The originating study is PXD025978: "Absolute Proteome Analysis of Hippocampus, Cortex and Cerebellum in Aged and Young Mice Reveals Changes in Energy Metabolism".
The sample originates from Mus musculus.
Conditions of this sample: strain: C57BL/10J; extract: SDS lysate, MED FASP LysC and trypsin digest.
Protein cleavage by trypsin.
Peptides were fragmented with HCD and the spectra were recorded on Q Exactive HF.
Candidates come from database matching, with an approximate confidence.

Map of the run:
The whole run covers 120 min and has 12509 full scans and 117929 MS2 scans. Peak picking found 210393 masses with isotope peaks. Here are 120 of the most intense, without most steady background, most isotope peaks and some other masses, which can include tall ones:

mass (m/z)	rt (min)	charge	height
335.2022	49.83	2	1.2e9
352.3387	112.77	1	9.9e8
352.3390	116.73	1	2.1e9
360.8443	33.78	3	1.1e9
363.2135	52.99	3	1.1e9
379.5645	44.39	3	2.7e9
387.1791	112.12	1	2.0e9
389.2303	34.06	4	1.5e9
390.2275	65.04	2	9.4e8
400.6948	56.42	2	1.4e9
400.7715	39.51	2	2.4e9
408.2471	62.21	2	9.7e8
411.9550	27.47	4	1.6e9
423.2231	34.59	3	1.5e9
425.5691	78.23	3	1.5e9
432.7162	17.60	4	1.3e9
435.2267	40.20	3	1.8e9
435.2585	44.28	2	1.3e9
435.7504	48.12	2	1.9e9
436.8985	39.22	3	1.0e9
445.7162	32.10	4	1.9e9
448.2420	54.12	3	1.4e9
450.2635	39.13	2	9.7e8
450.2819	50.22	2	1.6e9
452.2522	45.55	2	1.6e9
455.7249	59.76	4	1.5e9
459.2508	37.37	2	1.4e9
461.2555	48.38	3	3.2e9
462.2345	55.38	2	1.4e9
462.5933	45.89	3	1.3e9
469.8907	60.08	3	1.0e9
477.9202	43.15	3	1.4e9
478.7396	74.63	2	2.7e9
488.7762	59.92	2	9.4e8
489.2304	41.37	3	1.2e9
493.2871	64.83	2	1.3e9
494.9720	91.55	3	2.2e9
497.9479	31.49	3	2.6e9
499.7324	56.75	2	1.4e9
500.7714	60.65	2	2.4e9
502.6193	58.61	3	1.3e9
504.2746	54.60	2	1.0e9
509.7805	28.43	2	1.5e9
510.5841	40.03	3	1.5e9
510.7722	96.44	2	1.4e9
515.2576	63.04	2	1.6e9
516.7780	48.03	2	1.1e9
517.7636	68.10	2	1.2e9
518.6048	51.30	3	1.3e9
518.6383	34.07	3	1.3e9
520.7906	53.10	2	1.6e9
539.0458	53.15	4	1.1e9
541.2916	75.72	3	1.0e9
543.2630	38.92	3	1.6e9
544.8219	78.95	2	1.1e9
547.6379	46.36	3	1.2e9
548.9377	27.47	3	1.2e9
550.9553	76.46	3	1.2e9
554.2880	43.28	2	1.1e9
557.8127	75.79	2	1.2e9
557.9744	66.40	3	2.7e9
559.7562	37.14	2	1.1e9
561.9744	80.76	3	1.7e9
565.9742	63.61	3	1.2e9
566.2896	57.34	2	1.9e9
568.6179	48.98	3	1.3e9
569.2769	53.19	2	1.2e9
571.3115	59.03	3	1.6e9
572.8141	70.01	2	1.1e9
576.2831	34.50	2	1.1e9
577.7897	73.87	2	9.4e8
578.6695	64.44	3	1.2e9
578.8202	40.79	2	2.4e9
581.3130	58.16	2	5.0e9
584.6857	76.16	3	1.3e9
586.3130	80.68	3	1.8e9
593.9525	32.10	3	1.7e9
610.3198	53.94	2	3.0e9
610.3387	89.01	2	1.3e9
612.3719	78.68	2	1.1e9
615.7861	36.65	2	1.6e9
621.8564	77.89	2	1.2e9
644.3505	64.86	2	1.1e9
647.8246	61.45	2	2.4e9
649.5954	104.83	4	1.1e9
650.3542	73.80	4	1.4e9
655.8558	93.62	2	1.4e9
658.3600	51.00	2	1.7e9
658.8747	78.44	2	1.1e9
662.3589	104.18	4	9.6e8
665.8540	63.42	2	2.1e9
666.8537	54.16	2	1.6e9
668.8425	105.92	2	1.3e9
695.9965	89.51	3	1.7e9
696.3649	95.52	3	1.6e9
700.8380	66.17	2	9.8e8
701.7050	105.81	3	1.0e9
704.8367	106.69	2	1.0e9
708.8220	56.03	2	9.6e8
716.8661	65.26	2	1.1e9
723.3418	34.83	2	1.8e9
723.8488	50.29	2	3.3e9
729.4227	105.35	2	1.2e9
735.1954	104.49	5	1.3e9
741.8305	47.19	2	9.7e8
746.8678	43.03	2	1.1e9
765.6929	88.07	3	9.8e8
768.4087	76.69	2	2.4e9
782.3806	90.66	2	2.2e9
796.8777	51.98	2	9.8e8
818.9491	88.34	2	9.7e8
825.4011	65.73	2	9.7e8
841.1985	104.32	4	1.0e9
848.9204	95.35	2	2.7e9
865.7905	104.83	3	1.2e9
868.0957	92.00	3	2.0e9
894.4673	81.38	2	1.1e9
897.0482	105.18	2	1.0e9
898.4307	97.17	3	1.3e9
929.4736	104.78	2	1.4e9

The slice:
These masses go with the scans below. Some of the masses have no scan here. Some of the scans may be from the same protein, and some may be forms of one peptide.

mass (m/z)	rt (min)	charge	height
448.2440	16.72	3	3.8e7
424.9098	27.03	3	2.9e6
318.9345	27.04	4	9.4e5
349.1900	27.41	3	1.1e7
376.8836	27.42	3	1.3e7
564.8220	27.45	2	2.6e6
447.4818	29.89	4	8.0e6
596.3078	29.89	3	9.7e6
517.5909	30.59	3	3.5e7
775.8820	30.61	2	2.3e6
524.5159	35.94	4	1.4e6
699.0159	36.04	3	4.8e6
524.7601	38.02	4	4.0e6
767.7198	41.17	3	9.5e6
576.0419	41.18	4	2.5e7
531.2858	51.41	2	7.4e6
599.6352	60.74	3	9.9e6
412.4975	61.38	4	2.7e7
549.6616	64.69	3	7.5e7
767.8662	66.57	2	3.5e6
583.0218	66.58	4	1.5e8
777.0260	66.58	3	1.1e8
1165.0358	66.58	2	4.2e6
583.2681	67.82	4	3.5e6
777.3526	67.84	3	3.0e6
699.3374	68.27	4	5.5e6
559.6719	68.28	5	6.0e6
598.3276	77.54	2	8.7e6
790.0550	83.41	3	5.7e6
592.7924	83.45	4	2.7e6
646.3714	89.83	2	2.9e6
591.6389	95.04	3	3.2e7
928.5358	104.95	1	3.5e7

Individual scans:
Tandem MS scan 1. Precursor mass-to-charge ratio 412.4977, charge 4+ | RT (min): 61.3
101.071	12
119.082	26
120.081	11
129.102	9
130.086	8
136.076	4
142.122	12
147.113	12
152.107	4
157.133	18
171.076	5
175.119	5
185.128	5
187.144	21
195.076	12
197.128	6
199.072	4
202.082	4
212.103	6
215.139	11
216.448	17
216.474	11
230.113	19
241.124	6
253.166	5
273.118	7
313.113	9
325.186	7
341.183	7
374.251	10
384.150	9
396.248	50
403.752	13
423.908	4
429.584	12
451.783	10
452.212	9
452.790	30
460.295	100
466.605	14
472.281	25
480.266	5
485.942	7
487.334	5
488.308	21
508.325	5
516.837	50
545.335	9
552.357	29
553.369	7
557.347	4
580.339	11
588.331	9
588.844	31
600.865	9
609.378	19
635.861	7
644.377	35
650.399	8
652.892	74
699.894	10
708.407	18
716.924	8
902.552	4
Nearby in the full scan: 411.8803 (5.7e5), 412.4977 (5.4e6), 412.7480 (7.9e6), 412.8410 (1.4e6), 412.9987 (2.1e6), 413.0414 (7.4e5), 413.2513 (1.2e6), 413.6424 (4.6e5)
Fragment annotation: y(1) +K at 147.113, y(3) +AR at 374.251, y(4) +L at 487.334, y(5) +Y at 650.399, y(6)^2 +R at 403.752, y(7)^2 +L at 460.295, y(8)^2 +I at 516.837, y(9)^2 +A at 552.357, y(10)^2 +N at 609.378, y(11)^2 +S at 652.892, y(12)^2 +Q at 716.924, b(2) +IT at 215.139, y(1)-H2O at 129.102, y(1)-NH3 at 130.086, y(7)-NH3 at 902.552, y(7)-NH3^2 at 451.783, y(8)-NH3^2 at 508.325, y(10)-NH3^2 at 600.865, y(11)-NH3^2 at 644.377, y(12)-NH3^2 at 708.407, b(2)-H2O at 197.128, b(3)-H2O at 325.186, a(2) at 187.144, internal AI-CO at 157.133, internal AI at 185.128, internal SN at 202.082, internal TQ-H2O at 212.103, internal TQ at 230.113, internal SNA at 273.118, Q immonium at 101.071, Y immonium at 136.076
Proposed sequence: ITQSNAILRYLARK (confidence 0.65) / ITQSNAILRYIARK (confidence 0.35)
The I/L forms fit the peaks equally well.

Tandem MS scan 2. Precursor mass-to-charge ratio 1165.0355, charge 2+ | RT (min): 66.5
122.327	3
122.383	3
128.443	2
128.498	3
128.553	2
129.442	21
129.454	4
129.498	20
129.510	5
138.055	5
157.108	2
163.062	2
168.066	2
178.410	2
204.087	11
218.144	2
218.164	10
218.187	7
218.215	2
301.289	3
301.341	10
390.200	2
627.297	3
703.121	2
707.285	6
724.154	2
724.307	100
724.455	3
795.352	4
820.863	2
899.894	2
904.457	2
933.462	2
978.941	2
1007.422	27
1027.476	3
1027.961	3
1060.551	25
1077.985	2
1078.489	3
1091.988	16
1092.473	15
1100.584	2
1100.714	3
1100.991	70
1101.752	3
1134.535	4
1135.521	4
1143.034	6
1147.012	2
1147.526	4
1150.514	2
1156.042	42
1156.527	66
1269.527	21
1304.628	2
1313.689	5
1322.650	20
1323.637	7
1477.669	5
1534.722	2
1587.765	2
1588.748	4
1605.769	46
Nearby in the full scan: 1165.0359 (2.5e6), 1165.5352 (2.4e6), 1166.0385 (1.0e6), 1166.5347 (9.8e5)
Fragment annotation: y(3) +NEK at 390.200, y(7) at 904.457, y(8) +R at 1060.551, y(10) +FD at 1322.650, y(12) +PD at 1534.722, y(13) +A at 1605.769, b(6) at 724.307, b(7) +A at 795.352, b(9) +PD at 1007.422, b(11) +FD at 1269.527, b(14)^2 +RSQ at 820.863, b(17)^2 +WLN at 1027.476, b(18)^2 +E at 1091.988, y(10)-H2O at 1304.628, y(13)-H2O at 1587.765, y(13)-NH3 at 1588.748, y(18)-H2O^2 at 1077.985, y(18)-NH3^2 at 1078.489, b(6)-NH3 at 707.285, precursor-H2O^2 at 1156.042, precursor-NH3^2 at 1156.527
Proposed sequence: RYTMGDAPDFDRSQWLNEK (confidence 0.99)

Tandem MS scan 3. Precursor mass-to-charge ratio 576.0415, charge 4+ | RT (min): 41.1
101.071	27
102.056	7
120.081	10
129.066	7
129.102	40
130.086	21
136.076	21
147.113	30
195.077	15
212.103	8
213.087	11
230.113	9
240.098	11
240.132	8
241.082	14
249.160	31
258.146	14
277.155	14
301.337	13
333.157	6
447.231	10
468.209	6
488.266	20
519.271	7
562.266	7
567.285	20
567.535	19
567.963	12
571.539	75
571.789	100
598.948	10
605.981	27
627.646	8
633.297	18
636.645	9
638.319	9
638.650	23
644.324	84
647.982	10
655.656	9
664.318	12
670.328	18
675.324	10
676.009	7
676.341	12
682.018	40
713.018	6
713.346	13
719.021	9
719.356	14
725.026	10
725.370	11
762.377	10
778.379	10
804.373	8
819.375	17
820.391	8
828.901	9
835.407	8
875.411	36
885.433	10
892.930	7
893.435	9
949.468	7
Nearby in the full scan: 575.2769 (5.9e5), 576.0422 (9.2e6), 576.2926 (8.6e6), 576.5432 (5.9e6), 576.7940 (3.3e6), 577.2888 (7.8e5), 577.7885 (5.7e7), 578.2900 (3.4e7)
Fragment annotation: y(1) +K at 147.113, y(8)^2 at 488.266, y(14)^3 at 567.963, y(15)^3 +N at 605.981, y(16)^3 +D at 644.324, y(17)^3 +I at 682.018, y(18)^3 +E at 725.026, b(17)^3 at 676.341, b(18)^3 +Q at 719.021, y(1)-H2O at 129.102, y(1)-NH3 at 130.086, y(2)-NH3 at 258.146, b(2)-H2O at 240.098, b(2)-NH3 at 241.082, b(4)-H2O at 468.209, a(1) at 101.071, a(2) at 230.113, precursor-H2O^4 at 571.539, precursor-NH3^4 at 571.789, E immonium at 102.056, b(18)^3 M+1 at 719.356
Proposed sequence: QEIDNARELQEQRDSLTQK (confidence 0.90)

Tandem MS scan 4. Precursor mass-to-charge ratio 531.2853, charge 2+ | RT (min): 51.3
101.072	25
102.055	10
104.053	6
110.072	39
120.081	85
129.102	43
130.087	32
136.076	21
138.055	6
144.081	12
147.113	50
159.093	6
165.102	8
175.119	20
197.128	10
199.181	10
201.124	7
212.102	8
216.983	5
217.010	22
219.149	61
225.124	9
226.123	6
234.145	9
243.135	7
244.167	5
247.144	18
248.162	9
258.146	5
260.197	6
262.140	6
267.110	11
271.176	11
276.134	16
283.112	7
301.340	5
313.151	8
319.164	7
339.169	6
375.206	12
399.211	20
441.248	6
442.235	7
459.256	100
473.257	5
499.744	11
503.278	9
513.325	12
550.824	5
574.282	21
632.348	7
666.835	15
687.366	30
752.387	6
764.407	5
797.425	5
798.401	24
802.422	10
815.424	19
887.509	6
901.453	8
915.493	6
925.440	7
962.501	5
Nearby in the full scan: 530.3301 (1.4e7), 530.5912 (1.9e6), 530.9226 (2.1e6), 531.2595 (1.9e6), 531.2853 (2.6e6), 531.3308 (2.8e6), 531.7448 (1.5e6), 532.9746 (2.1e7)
Fragment annotation: y(1) +K at 147.113, y(2) +T at 248.162, y(4) +PN at 459.256, y(5) +D at 574.282, y(6) +I at 687.366, y(7) +Q at 815.424, y(8) +F at 962.501, b(2) +VF at 247.144, b(3) +Q at 375.206, y(1)-H2O at 129.102, y(1)-NH3 at 130.087, y(4)-H2O at 441.248, y(4)-NH3 at 442.235, y(7)-H2O at 797.425, y(7)-NH3 at 798.401, y(7)-H2O^2 at 399.211, a(2) at 219.149, internal PN at 212.102, internal FQ at 276.134, internal PNT at 313.151, Q immonium at 101.072, F immonium at 120.081
Proposed sequence: VFQIDPNTK (confidence 0.99)

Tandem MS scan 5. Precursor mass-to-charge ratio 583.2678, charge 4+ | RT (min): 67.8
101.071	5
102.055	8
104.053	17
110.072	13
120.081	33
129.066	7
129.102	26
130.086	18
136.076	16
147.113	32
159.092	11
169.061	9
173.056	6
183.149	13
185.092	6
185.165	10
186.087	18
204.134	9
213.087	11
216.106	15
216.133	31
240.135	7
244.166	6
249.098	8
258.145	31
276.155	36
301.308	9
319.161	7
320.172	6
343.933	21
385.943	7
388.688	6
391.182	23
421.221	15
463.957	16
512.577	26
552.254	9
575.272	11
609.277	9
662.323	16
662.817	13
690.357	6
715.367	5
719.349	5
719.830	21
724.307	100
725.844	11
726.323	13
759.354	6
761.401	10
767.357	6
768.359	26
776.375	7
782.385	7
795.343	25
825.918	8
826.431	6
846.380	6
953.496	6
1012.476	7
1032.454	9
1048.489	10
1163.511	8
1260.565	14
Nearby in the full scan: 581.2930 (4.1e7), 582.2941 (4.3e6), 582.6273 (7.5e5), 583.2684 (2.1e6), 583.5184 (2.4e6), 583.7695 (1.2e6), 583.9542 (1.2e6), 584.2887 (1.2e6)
Against scan 2, the neutral mass is about 0.99 Da heavier. Shared peaks include that scan's b(6) and b(7). Moved by the same mass: scan 2's y(3) to 391.182.
Fragment annotation: y(1) +K at 147.113, y(2) +E at 276.155, y(3) +N[+0.9840] at 391.182, y(5) +WL at 690.357, y(10)^2 at 662.323, y(11)^2 +D at 719.830, y(12)^2 +P at 768.359, y(12)^3 at 512.577, b(2) +RY at 320.172, b(3) +T at 421.221, b(4) +M at 552.254, b(5) +G at 609.277, b(6) +D at 724.307, b(7) +A at 795.343, y(1)-H2O at 129.102, y(1)-NH3 at 130.086, y(2)-H2O at 258.145, y(12)-H2O^2 at 759.354, internal GD at 173.056, internal PD-CO at 185.092, internal PD at 213.087, Q immonium at 101.071, E immonium at 102.055, M immonium at 104.053, F immonium at 120.081, Y immonium at 136.076, W immonium at 159.092
Proposed sequence: RYTMGDAPDFDRSQWLN[+0.9840]EK (confidence 0.99)

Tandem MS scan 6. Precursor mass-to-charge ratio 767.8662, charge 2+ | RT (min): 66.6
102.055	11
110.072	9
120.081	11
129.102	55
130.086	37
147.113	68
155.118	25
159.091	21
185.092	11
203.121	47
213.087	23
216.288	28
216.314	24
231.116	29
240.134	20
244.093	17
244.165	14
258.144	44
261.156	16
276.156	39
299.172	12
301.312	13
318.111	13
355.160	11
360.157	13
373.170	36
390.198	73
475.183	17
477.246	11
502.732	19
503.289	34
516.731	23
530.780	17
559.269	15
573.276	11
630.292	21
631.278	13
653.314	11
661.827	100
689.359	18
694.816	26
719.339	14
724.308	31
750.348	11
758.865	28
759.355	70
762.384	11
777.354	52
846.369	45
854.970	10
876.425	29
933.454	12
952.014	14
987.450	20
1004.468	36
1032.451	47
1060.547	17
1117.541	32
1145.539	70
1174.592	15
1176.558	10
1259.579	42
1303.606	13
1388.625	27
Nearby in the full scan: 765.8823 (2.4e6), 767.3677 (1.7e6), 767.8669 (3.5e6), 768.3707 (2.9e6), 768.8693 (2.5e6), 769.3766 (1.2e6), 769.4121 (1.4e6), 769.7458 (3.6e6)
Relative to scan 2, the neutral mass is about 794.34 Da lighter. Shared peaks include scan 2's y(3) and y(8). Shifted by that mass, divided by the ion's charge: that scan's b(9) to 213.087 (b(2) here), b(11) to 475.183 (b(4) here), b(17)^2 to 630.292 (b(10)^2 here), b(18)^2 to 694.816 (b(11)^2 here).
Fragment annotation: y(1) +K at 147.113, y(2) +E at 276.156, y(3) +N at 390.198, y(4) +L at 503.289, y(5) +W at 689.359, y(8) +RSQ at 1060.547, y(8)^2 at 530.780, y(10)^2 +FD at 661.827, y(11)^2 +D at 719.339, b(2) +PD at 213.087, b(3) +F at 360.157, b(4) +D at 475.183, b(5) +R at 631.278, b(7) +SQ at 846.369, b(8) +W at 1032.451, b(8)^2 at 516.731, b(9) +L at 1145.539, b(9)^2 at 573.276, b(10) +N at 1259.579, b(10)^2 at 630.292, b(11) +E at 1388.625, b(11)^2 at 694.816, y(1)-H2O at 129.102, y(1)-NH3 at 130.086, y(2)-H2O at 258.144, y(3)-NH3 at 373.170, y(10)-NH3^2 at 653.314, a(2) at 185.092, a(9) at 1117.541, precursor-H2O^2 at 758.865, precursor-NH3^2 at 759.355, internal NE at 244.093, E immonium at 102.055, F immonium at 120.081, W immonium at 159.091
Proposed sequence: PDFDRSQWLNEK (confidence 0.99)

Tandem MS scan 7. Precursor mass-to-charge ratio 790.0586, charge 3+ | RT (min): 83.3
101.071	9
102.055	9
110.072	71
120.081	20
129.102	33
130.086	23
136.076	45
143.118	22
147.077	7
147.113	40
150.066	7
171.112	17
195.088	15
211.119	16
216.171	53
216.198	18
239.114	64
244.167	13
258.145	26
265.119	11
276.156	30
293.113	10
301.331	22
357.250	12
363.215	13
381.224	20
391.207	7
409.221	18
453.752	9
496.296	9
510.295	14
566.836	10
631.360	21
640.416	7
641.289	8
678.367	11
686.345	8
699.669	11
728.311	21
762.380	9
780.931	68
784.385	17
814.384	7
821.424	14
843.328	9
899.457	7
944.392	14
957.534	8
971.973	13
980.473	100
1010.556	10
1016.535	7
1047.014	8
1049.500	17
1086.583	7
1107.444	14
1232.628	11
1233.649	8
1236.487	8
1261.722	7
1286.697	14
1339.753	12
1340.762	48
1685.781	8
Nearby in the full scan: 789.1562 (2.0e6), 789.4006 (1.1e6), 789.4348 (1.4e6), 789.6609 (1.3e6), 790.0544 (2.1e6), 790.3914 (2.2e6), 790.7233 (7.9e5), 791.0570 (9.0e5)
Fragment annotation: y(1) +K at 147.113, y(2) +E at 276.156, y(5) +SYD at 641.289, y(6) +S at 728.311, y(7) +D at 843.328, y(8) +T at 944.392, y(9) +Y at 1107.444, y(10) +E at 1236.487, y(16)^2 at 980.473, y(17)^3 +H at 699.669, b(2) +GL at 171.112, b(4) +TH at 409.221, b(8)^2 at 453.752, b(9)^2 +L at 510.295, b(10)^2 +L at 566.836, b(11) +E at 1261.722, b(11)^2 at 631.360, b(18)^2 at 1047.014, y(1)-H2O at 129.102, y(1)-NH3 at 130.086, y(2)-H2O at 258.145, y(16)-NH3^2 at 971.973, b(4)-H2O at 391.207, b(16)-NH3^2 at 899.457, a(2) at 143.118, a(3) at 244.167, a(4) at 381.224, precursor-NH3^3 at 784.385, internal TH-CO at 211.119, internal TH at 239.114, internal YT at 265.119, internal EY at 293.113, E immonium at 102.055, H immonium at 110.072, Y immonium at 136.076
Proposed sequence: GLTHPIRMLLEYTDSSYDEK (confidence 0.90)

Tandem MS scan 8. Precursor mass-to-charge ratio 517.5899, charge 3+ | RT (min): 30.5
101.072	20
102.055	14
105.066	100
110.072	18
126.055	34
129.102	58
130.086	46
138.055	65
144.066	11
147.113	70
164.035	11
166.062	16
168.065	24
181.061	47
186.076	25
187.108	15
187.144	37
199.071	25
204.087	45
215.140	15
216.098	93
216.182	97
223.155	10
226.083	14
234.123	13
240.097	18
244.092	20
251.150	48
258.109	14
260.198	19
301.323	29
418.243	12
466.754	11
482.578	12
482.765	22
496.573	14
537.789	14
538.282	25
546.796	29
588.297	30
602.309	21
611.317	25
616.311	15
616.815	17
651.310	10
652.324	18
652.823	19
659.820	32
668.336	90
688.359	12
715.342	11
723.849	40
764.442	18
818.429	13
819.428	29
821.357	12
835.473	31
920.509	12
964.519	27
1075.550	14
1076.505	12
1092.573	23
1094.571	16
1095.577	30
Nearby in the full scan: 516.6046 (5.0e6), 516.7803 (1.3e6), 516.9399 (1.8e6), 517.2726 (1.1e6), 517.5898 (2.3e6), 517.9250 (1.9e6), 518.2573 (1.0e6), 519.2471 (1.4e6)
Fragment annotation: y(1) +K at 147.113, y(2) +L at 260.198, y(6) at 764.442, y(7) +A at 835.473, y(7)^2 at 418.243, y(8) +E at 964.519, y(8)^2 at 482.765, y(9) +Q at 1092.573, y(9)^2 at 546.796, y(10)^2 +E at 611.317, y(11)^2 +N at 668.336, b(2) +SQ at 216.098, y(1)-H2O at 129.102, y(1)-NH3 at 130.086, y(9)-NH3 at 1075.550, y(9)-H2O^2 at 537.789, y(9)-NH3^2 at 538.282, y(10)-H2O^2 at 602.309, y(11)-NH3^2 at 659.820, y(12)-NH3^2 at 723.849, b(2)-NH3 at 199.071, Q immonium at 101.072, E immonium at 102.055
Proposed sequence: SQNEQEAFRSNLK (confidence 0.99)

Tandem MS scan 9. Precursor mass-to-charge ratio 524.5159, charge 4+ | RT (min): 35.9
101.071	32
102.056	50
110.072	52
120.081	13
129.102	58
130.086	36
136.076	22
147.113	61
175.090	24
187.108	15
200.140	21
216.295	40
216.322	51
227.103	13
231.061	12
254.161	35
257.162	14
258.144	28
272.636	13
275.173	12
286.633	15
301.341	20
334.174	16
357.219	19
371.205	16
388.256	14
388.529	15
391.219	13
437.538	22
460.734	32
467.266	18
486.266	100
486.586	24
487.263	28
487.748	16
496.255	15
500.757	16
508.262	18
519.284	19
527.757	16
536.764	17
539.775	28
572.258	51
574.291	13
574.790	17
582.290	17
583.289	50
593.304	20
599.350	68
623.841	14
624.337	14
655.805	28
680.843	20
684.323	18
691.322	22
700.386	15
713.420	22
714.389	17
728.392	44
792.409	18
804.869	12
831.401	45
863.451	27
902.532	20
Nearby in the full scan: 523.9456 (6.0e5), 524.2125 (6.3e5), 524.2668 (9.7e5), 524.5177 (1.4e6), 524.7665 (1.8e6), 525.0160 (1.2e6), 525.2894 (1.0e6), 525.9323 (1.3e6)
Fragment annotation: y(1) +K at 147.113, y(3) +SH at 371.205, y(4) +H at 508.262, y(7) +NAV at 792.409, y(8) +A at 863.451, y(9)^2 +Q at 496.255, y(10)^2 +S at 539.775, y(11)^2 +S at 583.289, y(13)^2 +CV at 684.323, b(3) +RVT at 357.219, b(4) +E at 486.266, b(5) +L at 599.350, b(6) +E at 728.392, b(7) +C at 831.401, y(1)-H2O at 129.102, y(1)-NH3 at 130.086, y(9)-NH3^2 at 487.748, Q immonium at 101.071, E immonium at 102.056, H immonium at 110.072
Proposed sequence: RVTELECVSSQANAVHSHK (confidence 0.99)

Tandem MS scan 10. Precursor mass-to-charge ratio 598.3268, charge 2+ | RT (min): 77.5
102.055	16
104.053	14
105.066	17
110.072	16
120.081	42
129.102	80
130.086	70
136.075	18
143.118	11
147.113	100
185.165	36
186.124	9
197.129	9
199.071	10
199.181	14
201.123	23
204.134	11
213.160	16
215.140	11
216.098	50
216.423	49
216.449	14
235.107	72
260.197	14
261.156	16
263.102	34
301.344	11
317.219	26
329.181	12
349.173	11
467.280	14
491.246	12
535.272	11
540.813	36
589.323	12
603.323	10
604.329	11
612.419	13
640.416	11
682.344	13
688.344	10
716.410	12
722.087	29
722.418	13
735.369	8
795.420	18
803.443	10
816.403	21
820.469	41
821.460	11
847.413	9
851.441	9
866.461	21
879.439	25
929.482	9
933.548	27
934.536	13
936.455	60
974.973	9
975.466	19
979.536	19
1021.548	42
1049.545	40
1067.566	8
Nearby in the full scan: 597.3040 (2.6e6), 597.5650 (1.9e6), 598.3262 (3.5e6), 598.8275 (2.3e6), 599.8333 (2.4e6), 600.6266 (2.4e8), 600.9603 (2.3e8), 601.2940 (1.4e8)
Fragment annotation: y(1) +K at 147.113, y(2) +L at 260.197, y(3) +G at 317.219, y(7) at 820.469, y(8) +L at 933.548, y(8)^2 at 467.280, y(9)^2 +F at 540.813, b(2) +DF at 263.102, b(5) +LAR at 603.323, b(7) +FE at 879.439, b(8) +G at 936.455, b(9) +L at 1049.545, y(1)-H2O at 129.102, y(1)-NH3 at 130.086, y(7)-NH3 at 803.443, a(2) at 235.107, a(7) at 851.441, a(9) at 1021.548, precursor-H2O^2 at 589.323, E immonium at 102.055, F immonium at 120.081
Proposed sequence: DFLARFEGLK (confidence 0.65) / DFIARFEGLK (confidence 0.35)
The I/L forms fit the peaks equally well.

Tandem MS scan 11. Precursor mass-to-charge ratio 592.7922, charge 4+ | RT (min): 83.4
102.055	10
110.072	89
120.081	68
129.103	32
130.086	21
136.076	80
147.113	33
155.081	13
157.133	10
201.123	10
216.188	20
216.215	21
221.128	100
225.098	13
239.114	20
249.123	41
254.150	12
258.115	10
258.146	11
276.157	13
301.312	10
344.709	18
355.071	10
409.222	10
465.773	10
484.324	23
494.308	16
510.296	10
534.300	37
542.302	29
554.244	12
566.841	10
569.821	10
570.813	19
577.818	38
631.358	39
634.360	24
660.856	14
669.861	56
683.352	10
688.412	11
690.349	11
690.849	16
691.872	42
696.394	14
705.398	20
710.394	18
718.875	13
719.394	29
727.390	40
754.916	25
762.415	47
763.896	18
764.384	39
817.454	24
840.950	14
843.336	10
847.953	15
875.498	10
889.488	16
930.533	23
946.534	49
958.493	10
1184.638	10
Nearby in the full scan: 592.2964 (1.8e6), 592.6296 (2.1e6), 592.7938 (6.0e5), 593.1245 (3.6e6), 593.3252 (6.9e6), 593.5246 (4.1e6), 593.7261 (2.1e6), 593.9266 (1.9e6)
The same neutral mass as scan 7, in a different charge state and at about the same time. Recurring here: that scan's b(4), b(9)^2, b(10)^2, b(11)^2, y(1), y(2) and y(7).
Fragment annotation: y(1) +K at 147.113, y(2) +E at 276.157, y(4) +YD at 554.244, y(7) +DSS at 843.336, b(4) at 409.222, b(9)^2 at 510.296, b(10)^2 +L at 566.841, b(11)^2 +E at 631.358, y(1)-H2O at 129.103, y(1)-NH3 at 130.086, y(2)-H2O at 258.146, b(3)-H2O at 254.150, E immonium at 102.055, H immonium at 110.072, Y immonium at 136.076
Proposed sequence: GLTHPIRMLLEYTDSSYDEK (confidence 0.90)

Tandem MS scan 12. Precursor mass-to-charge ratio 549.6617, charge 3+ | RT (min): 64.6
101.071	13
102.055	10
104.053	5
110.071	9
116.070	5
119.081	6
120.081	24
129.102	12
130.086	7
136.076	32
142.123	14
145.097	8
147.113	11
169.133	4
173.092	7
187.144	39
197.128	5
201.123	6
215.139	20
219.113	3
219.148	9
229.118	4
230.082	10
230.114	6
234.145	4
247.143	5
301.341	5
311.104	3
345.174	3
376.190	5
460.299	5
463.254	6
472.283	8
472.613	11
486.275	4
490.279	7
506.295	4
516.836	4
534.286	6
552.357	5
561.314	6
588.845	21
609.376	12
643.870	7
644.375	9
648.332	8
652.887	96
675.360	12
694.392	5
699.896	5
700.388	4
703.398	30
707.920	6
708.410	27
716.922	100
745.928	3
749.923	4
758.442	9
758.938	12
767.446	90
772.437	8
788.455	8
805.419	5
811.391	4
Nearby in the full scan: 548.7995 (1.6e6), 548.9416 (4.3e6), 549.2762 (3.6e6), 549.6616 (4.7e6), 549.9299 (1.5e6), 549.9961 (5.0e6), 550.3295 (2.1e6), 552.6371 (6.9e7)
Fragment annotation: y(1) +K at 147.113, y(7)^2 at 460.299, y(8)^2 +I at 516.836, y(9)^2 +A at 552.357, y(10)^2 +N at 609.376, y(11)^2 +S at 652.887, y(12)^2 +Q at 716.922, y(13)^2 +T at 767.446, b(2) +IT at 215.139, y(1)-H2O at 129.102, y(1)-NH3 at 130.086, y(11)-NH3^2 at 644.375, y(12)-H2O^2 at 707.920, y(12)-NH3^2 at 708.410, y(13)-H2O^2 at 758.442, y(13)-NH3^2 at 758.938, b(2)-H2O at 197.128, a(2) at 187.144, internal TQ at 230.114, Q immonium at 101.071, Y immonium at 136.076
Proposed sequence: ITQSNAILRYLARK (confidence 0.65) / ITQSNAILRYIARK (confidence 0.35)
The I/L forms fit the peaks equally well.
Further peaks fit a co-eluting peptide: FVEVMTEYNATQSK [z=3] - y(2) at 234.145, b(2) at 247.143, b(3) at 376.190, y(4) at 463.254, y(5) at 534.286, y(6) at 648.332, y(7) at 811.391

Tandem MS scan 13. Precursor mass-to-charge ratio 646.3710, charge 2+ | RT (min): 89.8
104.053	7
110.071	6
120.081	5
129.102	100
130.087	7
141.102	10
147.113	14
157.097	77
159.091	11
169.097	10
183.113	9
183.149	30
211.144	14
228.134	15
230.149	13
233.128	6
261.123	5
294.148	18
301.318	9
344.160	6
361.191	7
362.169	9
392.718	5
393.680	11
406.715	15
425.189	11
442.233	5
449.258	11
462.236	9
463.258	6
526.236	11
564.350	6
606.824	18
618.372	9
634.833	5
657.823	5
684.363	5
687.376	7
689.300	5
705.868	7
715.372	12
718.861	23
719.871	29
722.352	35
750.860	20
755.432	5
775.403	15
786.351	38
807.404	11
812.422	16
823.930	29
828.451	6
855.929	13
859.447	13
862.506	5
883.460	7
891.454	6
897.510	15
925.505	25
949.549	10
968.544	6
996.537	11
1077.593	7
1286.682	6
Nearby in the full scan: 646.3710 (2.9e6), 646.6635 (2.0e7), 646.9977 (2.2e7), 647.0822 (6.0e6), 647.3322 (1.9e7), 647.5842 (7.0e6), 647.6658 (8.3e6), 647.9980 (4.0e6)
Fragment annotation: y(4) at 564.350, y(7) +NAI at 862.506, y(8) +S at 949.549, y(9) +Q at 1077.593
Proposed sequence: ITQSNAILRYI (confidence 0.45) / ITQSNAILRYL (confidence 0.25)
The I/L forms fit the peaks equally well.

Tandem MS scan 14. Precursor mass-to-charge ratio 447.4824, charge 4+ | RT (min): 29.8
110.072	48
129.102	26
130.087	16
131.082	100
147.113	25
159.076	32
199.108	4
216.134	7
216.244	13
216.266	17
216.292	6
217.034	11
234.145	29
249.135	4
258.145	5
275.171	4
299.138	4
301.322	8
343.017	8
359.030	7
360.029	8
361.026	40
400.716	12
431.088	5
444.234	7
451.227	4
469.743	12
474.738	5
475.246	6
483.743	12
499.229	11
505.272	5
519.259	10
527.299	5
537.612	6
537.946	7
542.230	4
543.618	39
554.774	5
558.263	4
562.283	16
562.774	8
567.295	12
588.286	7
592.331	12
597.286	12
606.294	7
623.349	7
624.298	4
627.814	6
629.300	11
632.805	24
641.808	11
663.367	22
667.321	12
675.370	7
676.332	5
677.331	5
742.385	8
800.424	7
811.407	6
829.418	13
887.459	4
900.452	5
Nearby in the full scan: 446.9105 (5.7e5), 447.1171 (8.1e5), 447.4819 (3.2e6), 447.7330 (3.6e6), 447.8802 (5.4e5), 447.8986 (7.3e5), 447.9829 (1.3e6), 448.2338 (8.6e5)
Fragment annotation: y(1) +K at 147.113, y(2) +S at 234.145, y(6) at 592.331, y(7) +A at 663.367, y(8) +H at 800.424, y(8)^2 at 400.716, y(9) +S at 887.459, y(9)^2 at 444.234, y(16)^3 at 543.618, y(17)^3 +A at 567.295, b(2) +SA at 159.076, b(9) at 900.452, b(11)^2 +SH at 562.774, b(13)^2 +AS at 641.808, y(1)-H2O at 129.102, y(1)-NH3 at 130.087, y(2)-H2O at 216.134, b(13)-H2O^2 at 632.805, a(2) at 131.082, H immonium at 110.072
Proposed sequence: SAGDRTQALSHASSAISK (confidence 0.99)

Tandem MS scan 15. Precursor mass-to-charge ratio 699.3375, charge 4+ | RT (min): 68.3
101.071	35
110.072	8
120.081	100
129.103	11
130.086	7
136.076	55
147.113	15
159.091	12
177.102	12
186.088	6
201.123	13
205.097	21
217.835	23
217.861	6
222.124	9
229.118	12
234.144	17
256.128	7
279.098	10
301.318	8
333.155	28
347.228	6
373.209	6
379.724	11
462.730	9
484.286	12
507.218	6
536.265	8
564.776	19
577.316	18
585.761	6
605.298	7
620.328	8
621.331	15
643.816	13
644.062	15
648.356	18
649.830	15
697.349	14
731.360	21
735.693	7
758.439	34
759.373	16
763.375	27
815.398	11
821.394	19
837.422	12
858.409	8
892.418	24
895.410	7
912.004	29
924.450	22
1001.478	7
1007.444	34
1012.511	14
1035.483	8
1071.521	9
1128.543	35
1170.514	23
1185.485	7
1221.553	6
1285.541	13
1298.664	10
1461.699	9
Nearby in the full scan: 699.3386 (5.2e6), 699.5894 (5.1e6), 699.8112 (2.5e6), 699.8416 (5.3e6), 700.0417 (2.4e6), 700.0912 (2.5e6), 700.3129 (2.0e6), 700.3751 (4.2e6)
Fragment annotation: y(1) +K at 147.113, y(2) +S at 234.144, y(3) +L at 347.228, y(4) +H at 484.286, y(7) +SEH at 837.422, y(8) +S at 924.450, y(8)^2 at 462.730, y(9) +F at 1071.521, y(9)^2 at 536.265, y(10) +G at 1128.543, y(10)^2 at 564.776, y(12)^2 +GL at 649.830, y(13) +Y at 1461.699, y(13)^2 at 731.360, y(19)^3 at 697.349, y(20)^3 +D at 735.693, y(21)^3 +A at 759.373, y(22)^3 +W at 821.394, b(2) +FG at 205.097, b(3) +Q at 333.155, y(1)-H2O at 129.103, y(1)-NH3 at 130.086, a(2) at 177.102, internal GQ at 186.088, internal TV at 201.123, Q immonium at 101.071, H immonium at 110.072, F immonium at 120.081, Y immonium at 136.076, W immonium at 159.091
Proposed sequence: FGQWADSRANTVYGLGFSSEHHLSK (confidence 0.99)

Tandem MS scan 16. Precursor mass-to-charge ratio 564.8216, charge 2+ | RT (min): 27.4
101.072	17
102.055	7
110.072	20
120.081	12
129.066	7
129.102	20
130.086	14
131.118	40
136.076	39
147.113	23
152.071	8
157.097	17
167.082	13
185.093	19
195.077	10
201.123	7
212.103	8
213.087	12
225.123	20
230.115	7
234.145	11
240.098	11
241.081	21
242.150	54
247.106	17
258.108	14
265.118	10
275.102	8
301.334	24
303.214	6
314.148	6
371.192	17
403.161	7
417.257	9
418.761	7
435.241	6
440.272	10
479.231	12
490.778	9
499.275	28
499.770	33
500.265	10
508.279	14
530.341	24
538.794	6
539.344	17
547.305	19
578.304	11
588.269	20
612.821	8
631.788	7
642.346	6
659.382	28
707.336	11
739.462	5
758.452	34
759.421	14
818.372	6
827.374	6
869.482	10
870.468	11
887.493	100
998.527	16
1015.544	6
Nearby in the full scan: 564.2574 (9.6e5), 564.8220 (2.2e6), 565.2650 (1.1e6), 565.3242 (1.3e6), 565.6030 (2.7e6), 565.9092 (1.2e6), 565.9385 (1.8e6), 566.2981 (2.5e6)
Fragment annotation: y(1) +K at 147.113, y(3) +RN at 417.257, y(4) +I at 530.341, y(5) +E at 659.382, y(6) +V at 758.452, y(7) +E at 887.493, y(8) +Q at 1015.544, y(8)^2 at 508.279, b(2) +LQ at 242.150, b(3) +E at 371.192, y(1)-H2O at 129.102, y(1)-NH3 at 130.086, y(7)-H2O at 869.482, y(7)-NH3 at 870.468, y(7)-H2O^2 at 435.241, y(8)-NH3 at 998.527, y(8)-H2O^2 at 499.275, y(8)-NH3^2 at 499.770, b(2)-NH3 at 225.123, internal QE-CO at 230.115, internal QE-H2O at 240.098, internal QE at 258.108, Q immonium at 101.072, E immonium at 102.055
Proposed sequence: LQEVEIRNK (confidence 0.99)

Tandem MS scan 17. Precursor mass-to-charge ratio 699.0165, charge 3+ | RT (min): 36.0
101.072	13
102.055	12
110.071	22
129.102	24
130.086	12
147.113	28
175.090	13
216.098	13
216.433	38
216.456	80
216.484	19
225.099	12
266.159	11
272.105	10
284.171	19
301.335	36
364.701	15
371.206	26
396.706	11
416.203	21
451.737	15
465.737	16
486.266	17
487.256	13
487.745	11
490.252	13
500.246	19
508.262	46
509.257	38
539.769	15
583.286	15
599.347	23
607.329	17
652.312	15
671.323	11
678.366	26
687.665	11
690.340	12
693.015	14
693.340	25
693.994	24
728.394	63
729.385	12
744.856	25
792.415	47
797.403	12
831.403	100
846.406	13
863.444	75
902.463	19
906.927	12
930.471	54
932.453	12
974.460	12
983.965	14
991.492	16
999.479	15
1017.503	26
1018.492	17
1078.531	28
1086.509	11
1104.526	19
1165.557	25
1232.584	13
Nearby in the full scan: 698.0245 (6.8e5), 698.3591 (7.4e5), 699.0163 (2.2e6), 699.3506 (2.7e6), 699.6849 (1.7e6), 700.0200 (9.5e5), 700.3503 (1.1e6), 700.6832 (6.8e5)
The same neutral mass as scan 9, at another charge and at about the same time. The peaks in common include scan 9's b(7), y(1), y(3), y(4), y(7), y(8), y(10)^2 and y(11)^2.
Fragment annotation: y(1) +K at 147.113, y(2) +H at 284.171, y(3) +S at 371.206, y(4) +H at 508.262, y(5) +V at 607.329, y(6) +A at 678.366, y(7) +N at 792.415, y(7)^2 at 396.706, y(8) +A at 863.444, y(9) +Q at 991.492, y(10) +S at 1078.531, y(10)^2 at 539.769, y(11) +S at 1165.557, y(11)^2 at 583.286, b(4) at 486.266, b(5) +L at 599.347, b(6) +E at 728.394, b(6)^2 at 364.701, b(7) +C at 831.403, b(7)^2 at 416.203, b(8) +V at 930.471, b(8)^2 at 465.737, b(9) +S at 1017.503, b(9)^2 at 509.257, b(10) +S at 1104.526, b(11) +Q at 1232.584, b(12)^2 +A at 652.312, b(14)^2 +NA at 744.856, y(1)-H2O at 129.102, y(1)-NH3 at 130.086, y(2)-H2O at 266.159, y(4)-H2O at 490.252, y(8)-NH3 at 846.406, y(9)-H2O^2 at 487.256, y(9)-NH3^2 at 487.745, b(9)-H2O at 999.479, b(9)-H2O^2 at 500.246, b(10)-H2O at 1086.509, precursor-H2O^3 at 693.015, precursor-NH3^3 at 693.340, internal SQ at 216.098, internal HS at 225.099, Q immonium at 101.072, E immonium at 102.055, H immonium at 110.071
Proposed sequence: RVTELECVSSQANAVHSHK (confidence 0.99)

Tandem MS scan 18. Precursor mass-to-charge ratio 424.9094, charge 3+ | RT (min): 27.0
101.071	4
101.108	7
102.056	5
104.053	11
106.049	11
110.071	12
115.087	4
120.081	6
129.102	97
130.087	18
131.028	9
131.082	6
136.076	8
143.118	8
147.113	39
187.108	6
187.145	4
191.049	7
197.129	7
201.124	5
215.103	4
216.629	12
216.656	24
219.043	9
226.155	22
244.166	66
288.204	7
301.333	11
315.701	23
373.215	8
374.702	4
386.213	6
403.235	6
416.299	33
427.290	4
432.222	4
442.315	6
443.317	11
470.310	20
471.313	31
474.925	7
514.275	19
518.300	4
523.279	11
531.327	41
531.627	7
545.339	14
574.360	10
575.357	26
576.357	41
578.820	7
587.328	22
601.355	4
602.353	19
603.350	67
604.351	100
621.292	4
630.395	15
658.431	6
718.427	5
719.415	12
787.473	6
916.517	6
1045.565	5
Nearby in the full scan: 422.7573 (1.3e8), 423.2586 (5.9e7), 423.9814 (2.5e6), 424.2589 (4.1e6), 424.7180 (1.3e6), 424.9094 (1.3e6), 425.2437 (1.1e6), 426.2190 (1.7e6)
Fragment annotation: y(1) +K at 147.113, y(3) +RL at 416.299, y(4) +E at 545.339, y(5) +I at 658.431, y(6) +E at 787.473, y(7) +E at 916.517, y(8) +E at 1045.565, y(8)^2 at 523.279, y(9)^2 +K at 587.328, y(1)-H2O at 129.102, y(1)-NH3 at 130.087, y(8)-H2O^2 at 514.275, y(9)-NH3^2 at 578.820, K immonium at 101.108, E immonium at 102.056
Proposed sequence: VKEEEIERLK (confidence 0.99)

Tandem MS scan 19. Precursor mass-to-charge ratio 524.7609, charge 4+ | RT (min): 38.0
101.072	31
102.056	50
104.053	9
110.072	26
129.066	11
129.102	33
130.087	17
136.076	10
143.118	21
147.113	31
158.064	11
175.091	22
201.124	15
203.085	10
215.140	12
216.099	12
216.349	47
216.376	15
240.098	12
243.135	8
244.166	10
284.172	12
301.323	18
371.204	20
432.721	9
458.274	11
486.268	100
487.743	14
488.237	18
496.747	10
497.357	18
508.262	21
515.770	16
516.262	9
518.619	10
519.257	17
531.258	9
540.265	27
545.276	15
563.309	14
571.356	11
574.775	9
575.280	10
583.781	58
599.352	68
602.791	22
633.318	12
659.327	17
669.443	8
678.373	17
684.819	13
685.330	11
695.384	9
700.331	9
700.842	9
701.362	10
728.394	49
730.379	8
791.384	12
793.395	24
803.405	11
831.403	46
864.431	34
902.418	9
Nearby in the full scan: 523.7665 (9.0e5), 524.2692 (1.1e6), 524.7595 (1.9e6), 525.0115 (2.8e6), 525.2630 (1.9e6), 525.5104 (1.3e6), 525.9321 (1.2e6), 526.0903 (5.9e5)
Against scan 9, the neutral mass is about 0.98 Da heavier. The peaks in common include scan 9's b(4), b(5), b(6), b(7), y(1), y(3) and y(4). Shifted by that mass, divided by the ion's charge: that scan's y(7) to 793.395, y(8) to 864.431, y(9)^2 to 496.747, y(10)^2 to 540.265, y(11)^2 to 583.781.
Fragment annotation: y(1) +K at 147.113, y(2) +H at 284.172, y(3) +S at 371.204, y(4) +H at 508.262, y(6) +AV at 678.373, y(7) +N[+0.9840] at 793.395, y(8) +A at 864.431, y(8)^2 at 432.721, y(9)^2 +Q at 496.747, y(10)^2 +S at 540.265, y(11)^2 +S at 583.781, y(12)^2 +V at 633.318, y(13)^2 +C at 684.819, b(4) at 486.268, b(5) +L at 599.352, b(6) +E at 728.394, b(7) +C at 831.403, y(1)-H2O at 129.102, y(1)-NH3 at 130.087, y(9)-H2O^2 at 487.743, y(9)-NH3^2 at 488.237, y(10)-H2O^2 at 531.258, y(11)-H2O^2 at 574.775, a(4) at 458.274, a(5) at 571.356, a(7) at 803.405, internal CV-CO at 175.091, internal VT at 201.124, internal CV at 203.085, internal EL-CO at 215.140, internal SQ at 216.099, internal EL at 243.135, Q immonium at 101.072, E immonium at 102.056, H immonium at 110.072, y(11)-H2O^2 M+1 at 575.280
Proposed sequence: RVTELECVSSQAN[+0.9840]AVHSHK (confidence 0.99)

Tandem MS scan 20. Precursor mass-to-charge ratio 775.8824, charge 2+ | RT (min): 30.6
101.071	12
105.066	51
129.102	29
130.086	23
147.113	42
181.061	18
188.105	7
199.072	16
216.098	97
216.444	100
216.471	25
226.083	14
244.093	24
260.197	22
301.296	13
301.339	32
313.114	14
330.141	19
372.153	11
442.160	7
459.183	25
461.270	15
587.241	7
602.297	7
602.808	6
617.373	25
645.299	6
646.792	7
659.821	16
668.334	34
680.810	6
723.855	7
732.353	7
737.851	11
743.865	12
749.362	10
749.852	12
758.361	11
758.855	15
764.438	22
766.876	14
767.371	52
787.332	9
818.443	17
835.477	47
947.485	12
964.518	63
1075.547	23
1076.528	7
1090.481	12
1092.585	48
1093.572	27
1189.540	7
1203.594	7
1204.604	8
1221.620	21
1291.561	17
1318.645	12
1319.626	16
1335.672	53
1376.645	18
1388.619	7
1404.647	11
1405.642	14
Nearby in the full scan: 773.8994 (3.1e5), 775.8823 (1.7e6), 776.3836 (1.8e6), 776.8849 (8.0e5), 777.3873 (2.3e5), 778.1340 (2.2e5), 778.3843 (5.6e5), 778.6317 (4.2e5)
Same neutral mass as scan 8, in a different charge state and at about the same time. Shared peaks include that scan's b(2), y(1), y(2), y(6), y(7), y(8), y(9) and y(11)^2.
Fragment annotation: y(1) +K at 147.113, y(2) +L at 260.197, y(4) +SN at 461.270, y(5) +R at 617.373, y(6) +F at 764.438, y(7) +A at 835.477, y(8) +E at 964.518, y(9) +Q at 1092.585, y(10) +E at 1221.620, y(11) +N at 1335.672, y(11)^2 at 668.334, b(2) +SQ at 216.098, b(3) +N at 330.141, b(4) +E at 459.183, b(5) +Q at 587.241, b(9) at 1090.481, b(11) +SN at 1291.561, b(12) +L at 1404.647, y(1)-H2O at 129.102, y(1)-NH3 at 130.086, y(7)-NH3 at 818.443, y(8)-NH3 at 947.485, y(9)-NH3 at 1075.547, y(10)-H2O at 1203.594, y(10)-NH3 at 1204.604, y(10)-NH3^2 at 602.808, y(11)-NH3 at 1318.645, y(11)-NH3^2 at 659.821, y(12)-NH3^2 at 723.855, b(2)-NH3 at 199.072, b(3)-NH3 at 313.114, b(4)-NH3 at 442.160, a(2) at 188.105, a(12) at 1376.645, precursor-H2O^2 at 766.876, precursor-NH3^2 at 767.371, internal NE-H2O at 226.083, internal NE at 244.093, internal QNE at 372.153, Q immonium at 101.071, b(12) M+1 at 1405.642
Proposed sequence: SQNEQEAFRSNLK (confidence 0.99)

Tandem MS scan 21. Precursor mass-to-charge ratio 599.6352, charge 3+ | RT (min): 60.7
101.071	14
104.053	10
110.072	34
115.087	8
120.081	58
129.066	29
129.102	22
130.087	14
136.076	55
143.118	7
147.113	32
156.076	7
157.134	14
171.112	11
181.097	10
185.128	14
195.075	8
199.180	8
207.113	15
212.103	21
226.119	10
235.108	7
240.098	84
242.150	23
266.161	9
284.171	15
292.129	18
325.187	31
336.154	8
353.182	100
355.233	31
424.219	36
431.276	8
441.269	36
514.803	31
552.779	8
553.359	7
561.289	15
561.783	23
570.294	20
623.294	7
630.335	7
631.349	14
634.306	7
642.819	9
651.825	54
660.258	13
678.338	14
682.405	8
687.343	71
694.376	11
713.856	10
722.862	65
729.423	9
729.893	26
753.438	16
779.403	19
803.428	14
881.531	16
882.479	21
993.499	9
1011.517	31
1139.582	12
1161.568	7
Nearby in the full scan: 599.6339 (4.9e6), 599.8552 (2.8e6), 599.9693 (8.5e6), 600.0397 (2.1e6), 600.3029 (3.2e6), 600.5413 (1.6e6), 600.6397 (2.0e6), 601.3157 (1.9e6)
Fragment annotation: y(1) +K at 147.113, y(2) +H at 284.171, y(4) +RL at 553.359, y(5) +E at 682.405, y(6) +A at 753.438, y(7) +E at 882.479, y(8) +E at 1011.517, y(9) +Q at 1139.582, y(9)^2 at 570.294, y(10)^2 +Y at 651.825, y(11)^2 +A at 687.343, y(12)^2 +A at 722.862, y(13)^2 +L at 779.403, b(2) +[-17.0265]-QQ at 240.098, b(3) +L at 353.182, b(4) +A at 424.219, y(1)-H2O at 129.102, y(1)-NH3 at 130.087, y(2)-H2O at 266.161, y(9)-H2O^2 at 561.289, y(9)-NH3^2 at 561.783, y(10)-H2O^2 at 642.819, y(11)-H2O^2 at 678.338, y(12)-H2O^2 at 713.856, b(3)-NH3 at 336.154, a(2) at 212.103, a(3) at 325.187, internal LA-CO at 157.134, internal LA at 185.128, internal AY-CO at 207.113, internal AY at 235.108, internal QL at 242.150, internal YQ at 292.129, Q immonium at 101.071, H immonium at 110.072, Y immonium at 136.076
Proposed sequence: [-17.0265]-QQLAAYQEEAERLHK (confidence 0.99)

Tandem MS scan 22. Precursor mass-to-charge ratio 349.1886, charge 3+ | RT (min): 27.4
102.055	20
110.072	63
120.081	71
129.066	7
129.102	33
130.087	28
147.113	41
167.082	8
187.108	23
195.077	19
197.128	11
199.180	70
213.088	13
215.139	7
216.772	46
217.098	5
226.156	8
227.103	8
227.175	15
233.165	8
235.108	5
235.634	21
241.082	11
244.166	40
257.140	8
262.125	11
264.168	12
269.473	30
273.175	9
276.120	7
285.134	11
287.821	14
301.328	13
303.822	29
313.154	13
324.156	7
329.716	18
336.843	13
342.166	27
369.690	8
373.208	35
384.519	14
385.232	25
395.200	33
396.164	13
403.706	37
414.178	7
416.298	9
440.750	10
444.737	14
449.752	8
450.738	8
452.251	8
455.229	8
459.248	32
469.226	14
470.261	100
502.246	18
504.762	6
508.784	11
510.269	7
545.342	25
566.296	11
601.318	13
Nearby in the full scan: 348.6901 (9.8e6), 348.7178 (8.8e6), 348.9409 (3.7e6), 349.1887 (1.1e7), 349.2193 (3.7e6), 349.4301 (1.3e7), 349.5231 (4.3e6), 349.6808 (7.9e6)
Relative to scan 18, the neutral mass is about 227.16 Da lighter. Shared peaks include scan 18's y(1), y(3) and y(4).
Fragment annotation: y(1) +K at 147.113, y(3) +RL at 416.298, y(4) +E at 545.342, y(4)^2 at 273.175, y(5)^2 +I at 329.716, y(1)-H2O at 129.102, y(1)-NH3 at 130.087, y(4)-H2O^2 at 264.168, y(6)-H2O^2 at 385.232, y(7)-H2O^2 at 449.752, b(2)-H2O at 241.082, a(1) at 102.055
Proposed sequence: EEEIERLK (confidence 0.95)

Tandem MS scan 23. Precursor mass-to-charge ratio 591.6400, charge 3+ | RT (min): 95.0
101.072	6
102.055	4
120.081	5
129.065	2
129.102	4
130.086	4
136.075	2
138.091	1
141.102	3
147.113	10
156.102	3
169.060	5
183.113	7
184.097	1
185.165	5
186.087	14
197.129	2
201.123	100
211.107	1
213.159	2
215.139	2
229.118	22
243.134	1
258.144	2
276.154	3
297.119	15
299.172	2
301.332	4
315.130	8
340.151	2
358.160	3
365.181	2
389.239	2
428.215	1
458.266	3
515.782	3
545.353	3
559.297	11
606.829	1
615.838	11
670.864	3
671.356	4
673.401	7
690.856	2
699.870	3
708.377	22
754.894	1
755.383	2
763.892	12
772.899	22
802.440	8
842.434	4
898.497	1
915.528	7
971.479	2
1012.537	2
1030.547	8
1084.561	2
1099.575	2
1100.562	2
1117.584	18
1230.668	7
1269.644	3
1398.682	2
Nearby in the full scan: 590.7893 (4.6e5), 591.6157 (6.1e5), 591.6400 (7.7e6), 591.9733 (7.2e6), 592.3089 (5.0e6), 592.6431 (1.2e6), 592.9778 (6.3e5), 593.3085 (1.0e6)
Fragment annotation: y(1) +K at 147.113, y(2) +E at 276.154, y(3) +L at 389.239, y(5) +QR at 673.401, y(6) +E at 802.440, y(7) +L at 915.528, y(7)^2 at 458.266, y(8) +D at 1030.547, y(8)^2 at 515.782, y(9) +S at 1117.584, y(9)^2 at 559.297, y(10) +L at 1230.668, y(10)^2 at 615.838, y(12)^2 +GQ at 708.377, y(13)^2 +E at 772.899, b(2) +DL at 229.118, b(3) +E at 358.160, y(1)-H2O at 129.102, y(1)-NH3 at 130.086, y(2)-H2O at 258.144, y(7)-NH3 at 898.497, y(8)-H2O at 1012.537, y(9)-H2O at 1099.575, y(9)-NH3 at 1100.562, y(10)-H2O^2 at 606.829, y(11)-H2O^2 at 670.864, y(11)-NH3^2 at 671.356, y(12)-NH3^2 at 699.870, y(13)-H2O^2 at 763.892, b(2)-H2O at 211.107, b(3)-H2O at 340.151, a(2) at 201.123, internal GQ at 186.087, internal LE-CO at 215.139, internal LE at 243.134, internal EGQ-H2O at 297.119, internal GQL at 299.172, internal EGQ at 315.130, internal LEGQ at 428.215, Q immonium at 101.072, E immonium at 102.055
Proposed sequence: DLEGQLSDLEQRLEK (confidence 0.99)

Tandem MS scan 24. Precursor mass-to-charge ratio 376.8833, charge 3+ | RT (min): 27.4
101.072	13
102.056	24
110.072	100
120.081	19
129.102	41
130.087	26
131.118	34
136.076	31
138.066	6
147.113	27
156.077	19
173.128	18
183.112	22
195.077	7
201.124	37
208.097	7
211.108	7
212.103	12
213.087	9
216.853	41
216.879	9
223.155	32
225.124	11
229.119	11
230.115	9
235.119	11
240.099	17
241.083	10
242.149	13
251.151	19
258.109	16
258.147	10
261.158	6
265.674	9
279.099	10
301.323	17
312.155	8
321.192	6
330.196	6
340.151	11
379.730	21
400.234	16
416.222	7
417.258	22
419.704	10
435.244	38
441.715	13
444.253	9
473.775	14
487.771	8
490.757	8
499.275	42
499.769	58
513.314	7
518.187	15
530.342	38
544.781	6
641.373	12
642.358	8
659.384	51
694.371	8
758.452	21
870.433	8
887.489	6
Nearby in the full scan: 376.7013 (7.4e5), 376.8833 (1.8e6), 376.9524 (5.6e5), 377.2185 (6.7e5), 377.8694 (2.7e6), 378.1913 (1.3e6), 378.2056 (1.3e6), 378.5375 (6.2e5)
Same neutral mass as scan 16, in a different charge state and at about the same time. The peaks in common include scan 16's b(2), y(1), y(3), y(4), y(5), y(6) and y(7).
Fragment annotation: y(1) +K at 147.113, y(2) +N at 261.158, y(3) +R at 417.258, y(4) +I at 530.342, y(4)^2 at 265.674, y(5) +E at 659.384, y(5)^2 at 330.196, y(6) +V at 758.452, y(6)^2 at 379.730, y(7) +E at 887.489, y(7)^2 at 444.253, b(2) +LQ at 242.149, y(1)-H2O at 129.102, y(1)-NH3 at 130.087, y(3)-NH3 at 400.234, y(4)-NH3 at 513.314, y(5)-H2O at 641.373, y(5)-NH3 at 642.358, y(5)-H2O^2 at 321.192, y(7)-H2O^2 at 435.244, y(8)-H2O^2 at 499.275, y(8)-NH3^2 at 499.769, b(2)-NH3 at 225.124, b(6)-H2O at 694.371, Q immonium at 101.072, E immonium at 102.056
Proposed sequence: LQEVEIRNK (confidence 0.99)

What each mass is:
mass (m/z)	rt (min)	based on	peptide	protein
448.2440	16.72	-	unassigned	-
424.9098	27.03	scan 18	VKEEEIERLK	Homer1
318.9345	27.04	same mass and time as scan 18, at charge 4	VKEEEIERLK	Homer1
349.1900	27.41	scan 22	EEEIERLK	Homer1 (or a close relative)
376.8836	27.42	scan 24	LQEVEIRNK	Homer1
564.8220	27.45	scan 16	LQEVEIRNK	Homer1
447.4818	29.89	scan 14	SAGDRTQALSHASSAISK	Homer1
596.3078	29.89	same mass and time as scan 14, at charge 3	SAGDRTQALSHASSAISK	Homer1
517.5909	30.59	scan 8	SQNEQEAFRSNLK	Homer1
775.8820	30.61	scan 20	SQNEQEAFRSNLK	Homer1
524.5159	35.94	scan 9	RVTELECVSSQANAVHSHK	Homer1
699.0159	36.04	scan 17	RVTELECVSSQANAVHSHK	Homer1
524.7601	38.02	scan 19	RVTELECVSSQAN[+0.9840]AVHSHK	Homer1
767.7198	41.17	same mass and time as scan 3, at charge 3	QEIDNARELQEQRDSLTQK	Homer1
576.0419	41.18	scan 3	QEIDNARELQEQRDSLTQK	Homer1
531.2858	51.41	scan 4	VFQIDPNTK	Homer1
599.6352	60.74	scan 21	[-17.0265]-QQLAAYQEEAERLHK	Homer1
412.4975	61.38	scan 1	ITQSNAILRYLARK (I or L uncertain)	Gstm1 (or a close relative)
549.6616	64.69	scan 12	ITQSNAILRYLARK (I or L uncertain)	Gstm1 (or a close relative)
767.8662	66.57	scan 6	PDFDRSQWLNEK	Gstm1
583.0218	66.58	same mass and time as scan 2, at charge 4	RYTMGDAPDFDRSQWLNEK	Gstm1
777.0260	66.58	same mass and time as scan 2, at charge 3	RYTMGDAPDFDRSQWLNEK	Gstm1
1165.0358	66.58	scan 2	RYTMGDAPDFDRSQWLNEK	Gstm1
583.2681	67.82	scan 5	RYTMGDAPDFDRSQWLN[+0.9840]EK	Gstm1
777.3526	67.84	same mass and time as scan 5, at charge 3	RYTMGDAPDFDRSQWLN[+0.9840]EK	Gstm1
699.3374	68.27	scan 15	FGQWADSRANTVYGLGFSSEHHLSK	Homer1
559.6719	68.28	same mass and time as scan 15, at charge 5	FGQWADSRANTVYGLGFSSEHHLSK	Homer1
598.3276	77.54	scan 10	DFLARFEGLK (I or L uncertain)	Gstm1 (or a close relative)
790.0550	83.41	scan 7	GLTHPIRMLLEYTDSSYDEK	Gstm1
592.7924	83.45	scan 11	GLTHPIRMLLEYTDSSYDEK	Gstm1
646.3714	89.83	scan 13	ITQSNAILRYI (only a guess)	Gstm1 (or a close relative), if the peptide is right
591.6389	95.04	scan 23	DLEGQLSDLEQRLEK	Homer1
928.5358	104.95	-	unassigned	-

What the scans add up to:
- Scans 1, 2, 5, 6, 7, 10, 11 and 12: 5 peptides of Glutathione S-transferase Mu 1 (Gstm1, P10649). These scans cover residues 12-50, 70-83 and 183-192 of its 218 residues. 2 of the peptides could also come from a close relative. Scan 13 may belong here too.
- Scans 3, 4, 8, 9, 14, 15, 16, 17, 18, 19, 20, 21, 22, 23 and 24: 11 peptides of Homer protein homolog 1 (Homer1, Q9Z2Y3). These scans cover residues 13-21, 74-98, 176-193, 225-258 and 274-339 of its 366 residues. 1 of the peptides could also come from a close relative.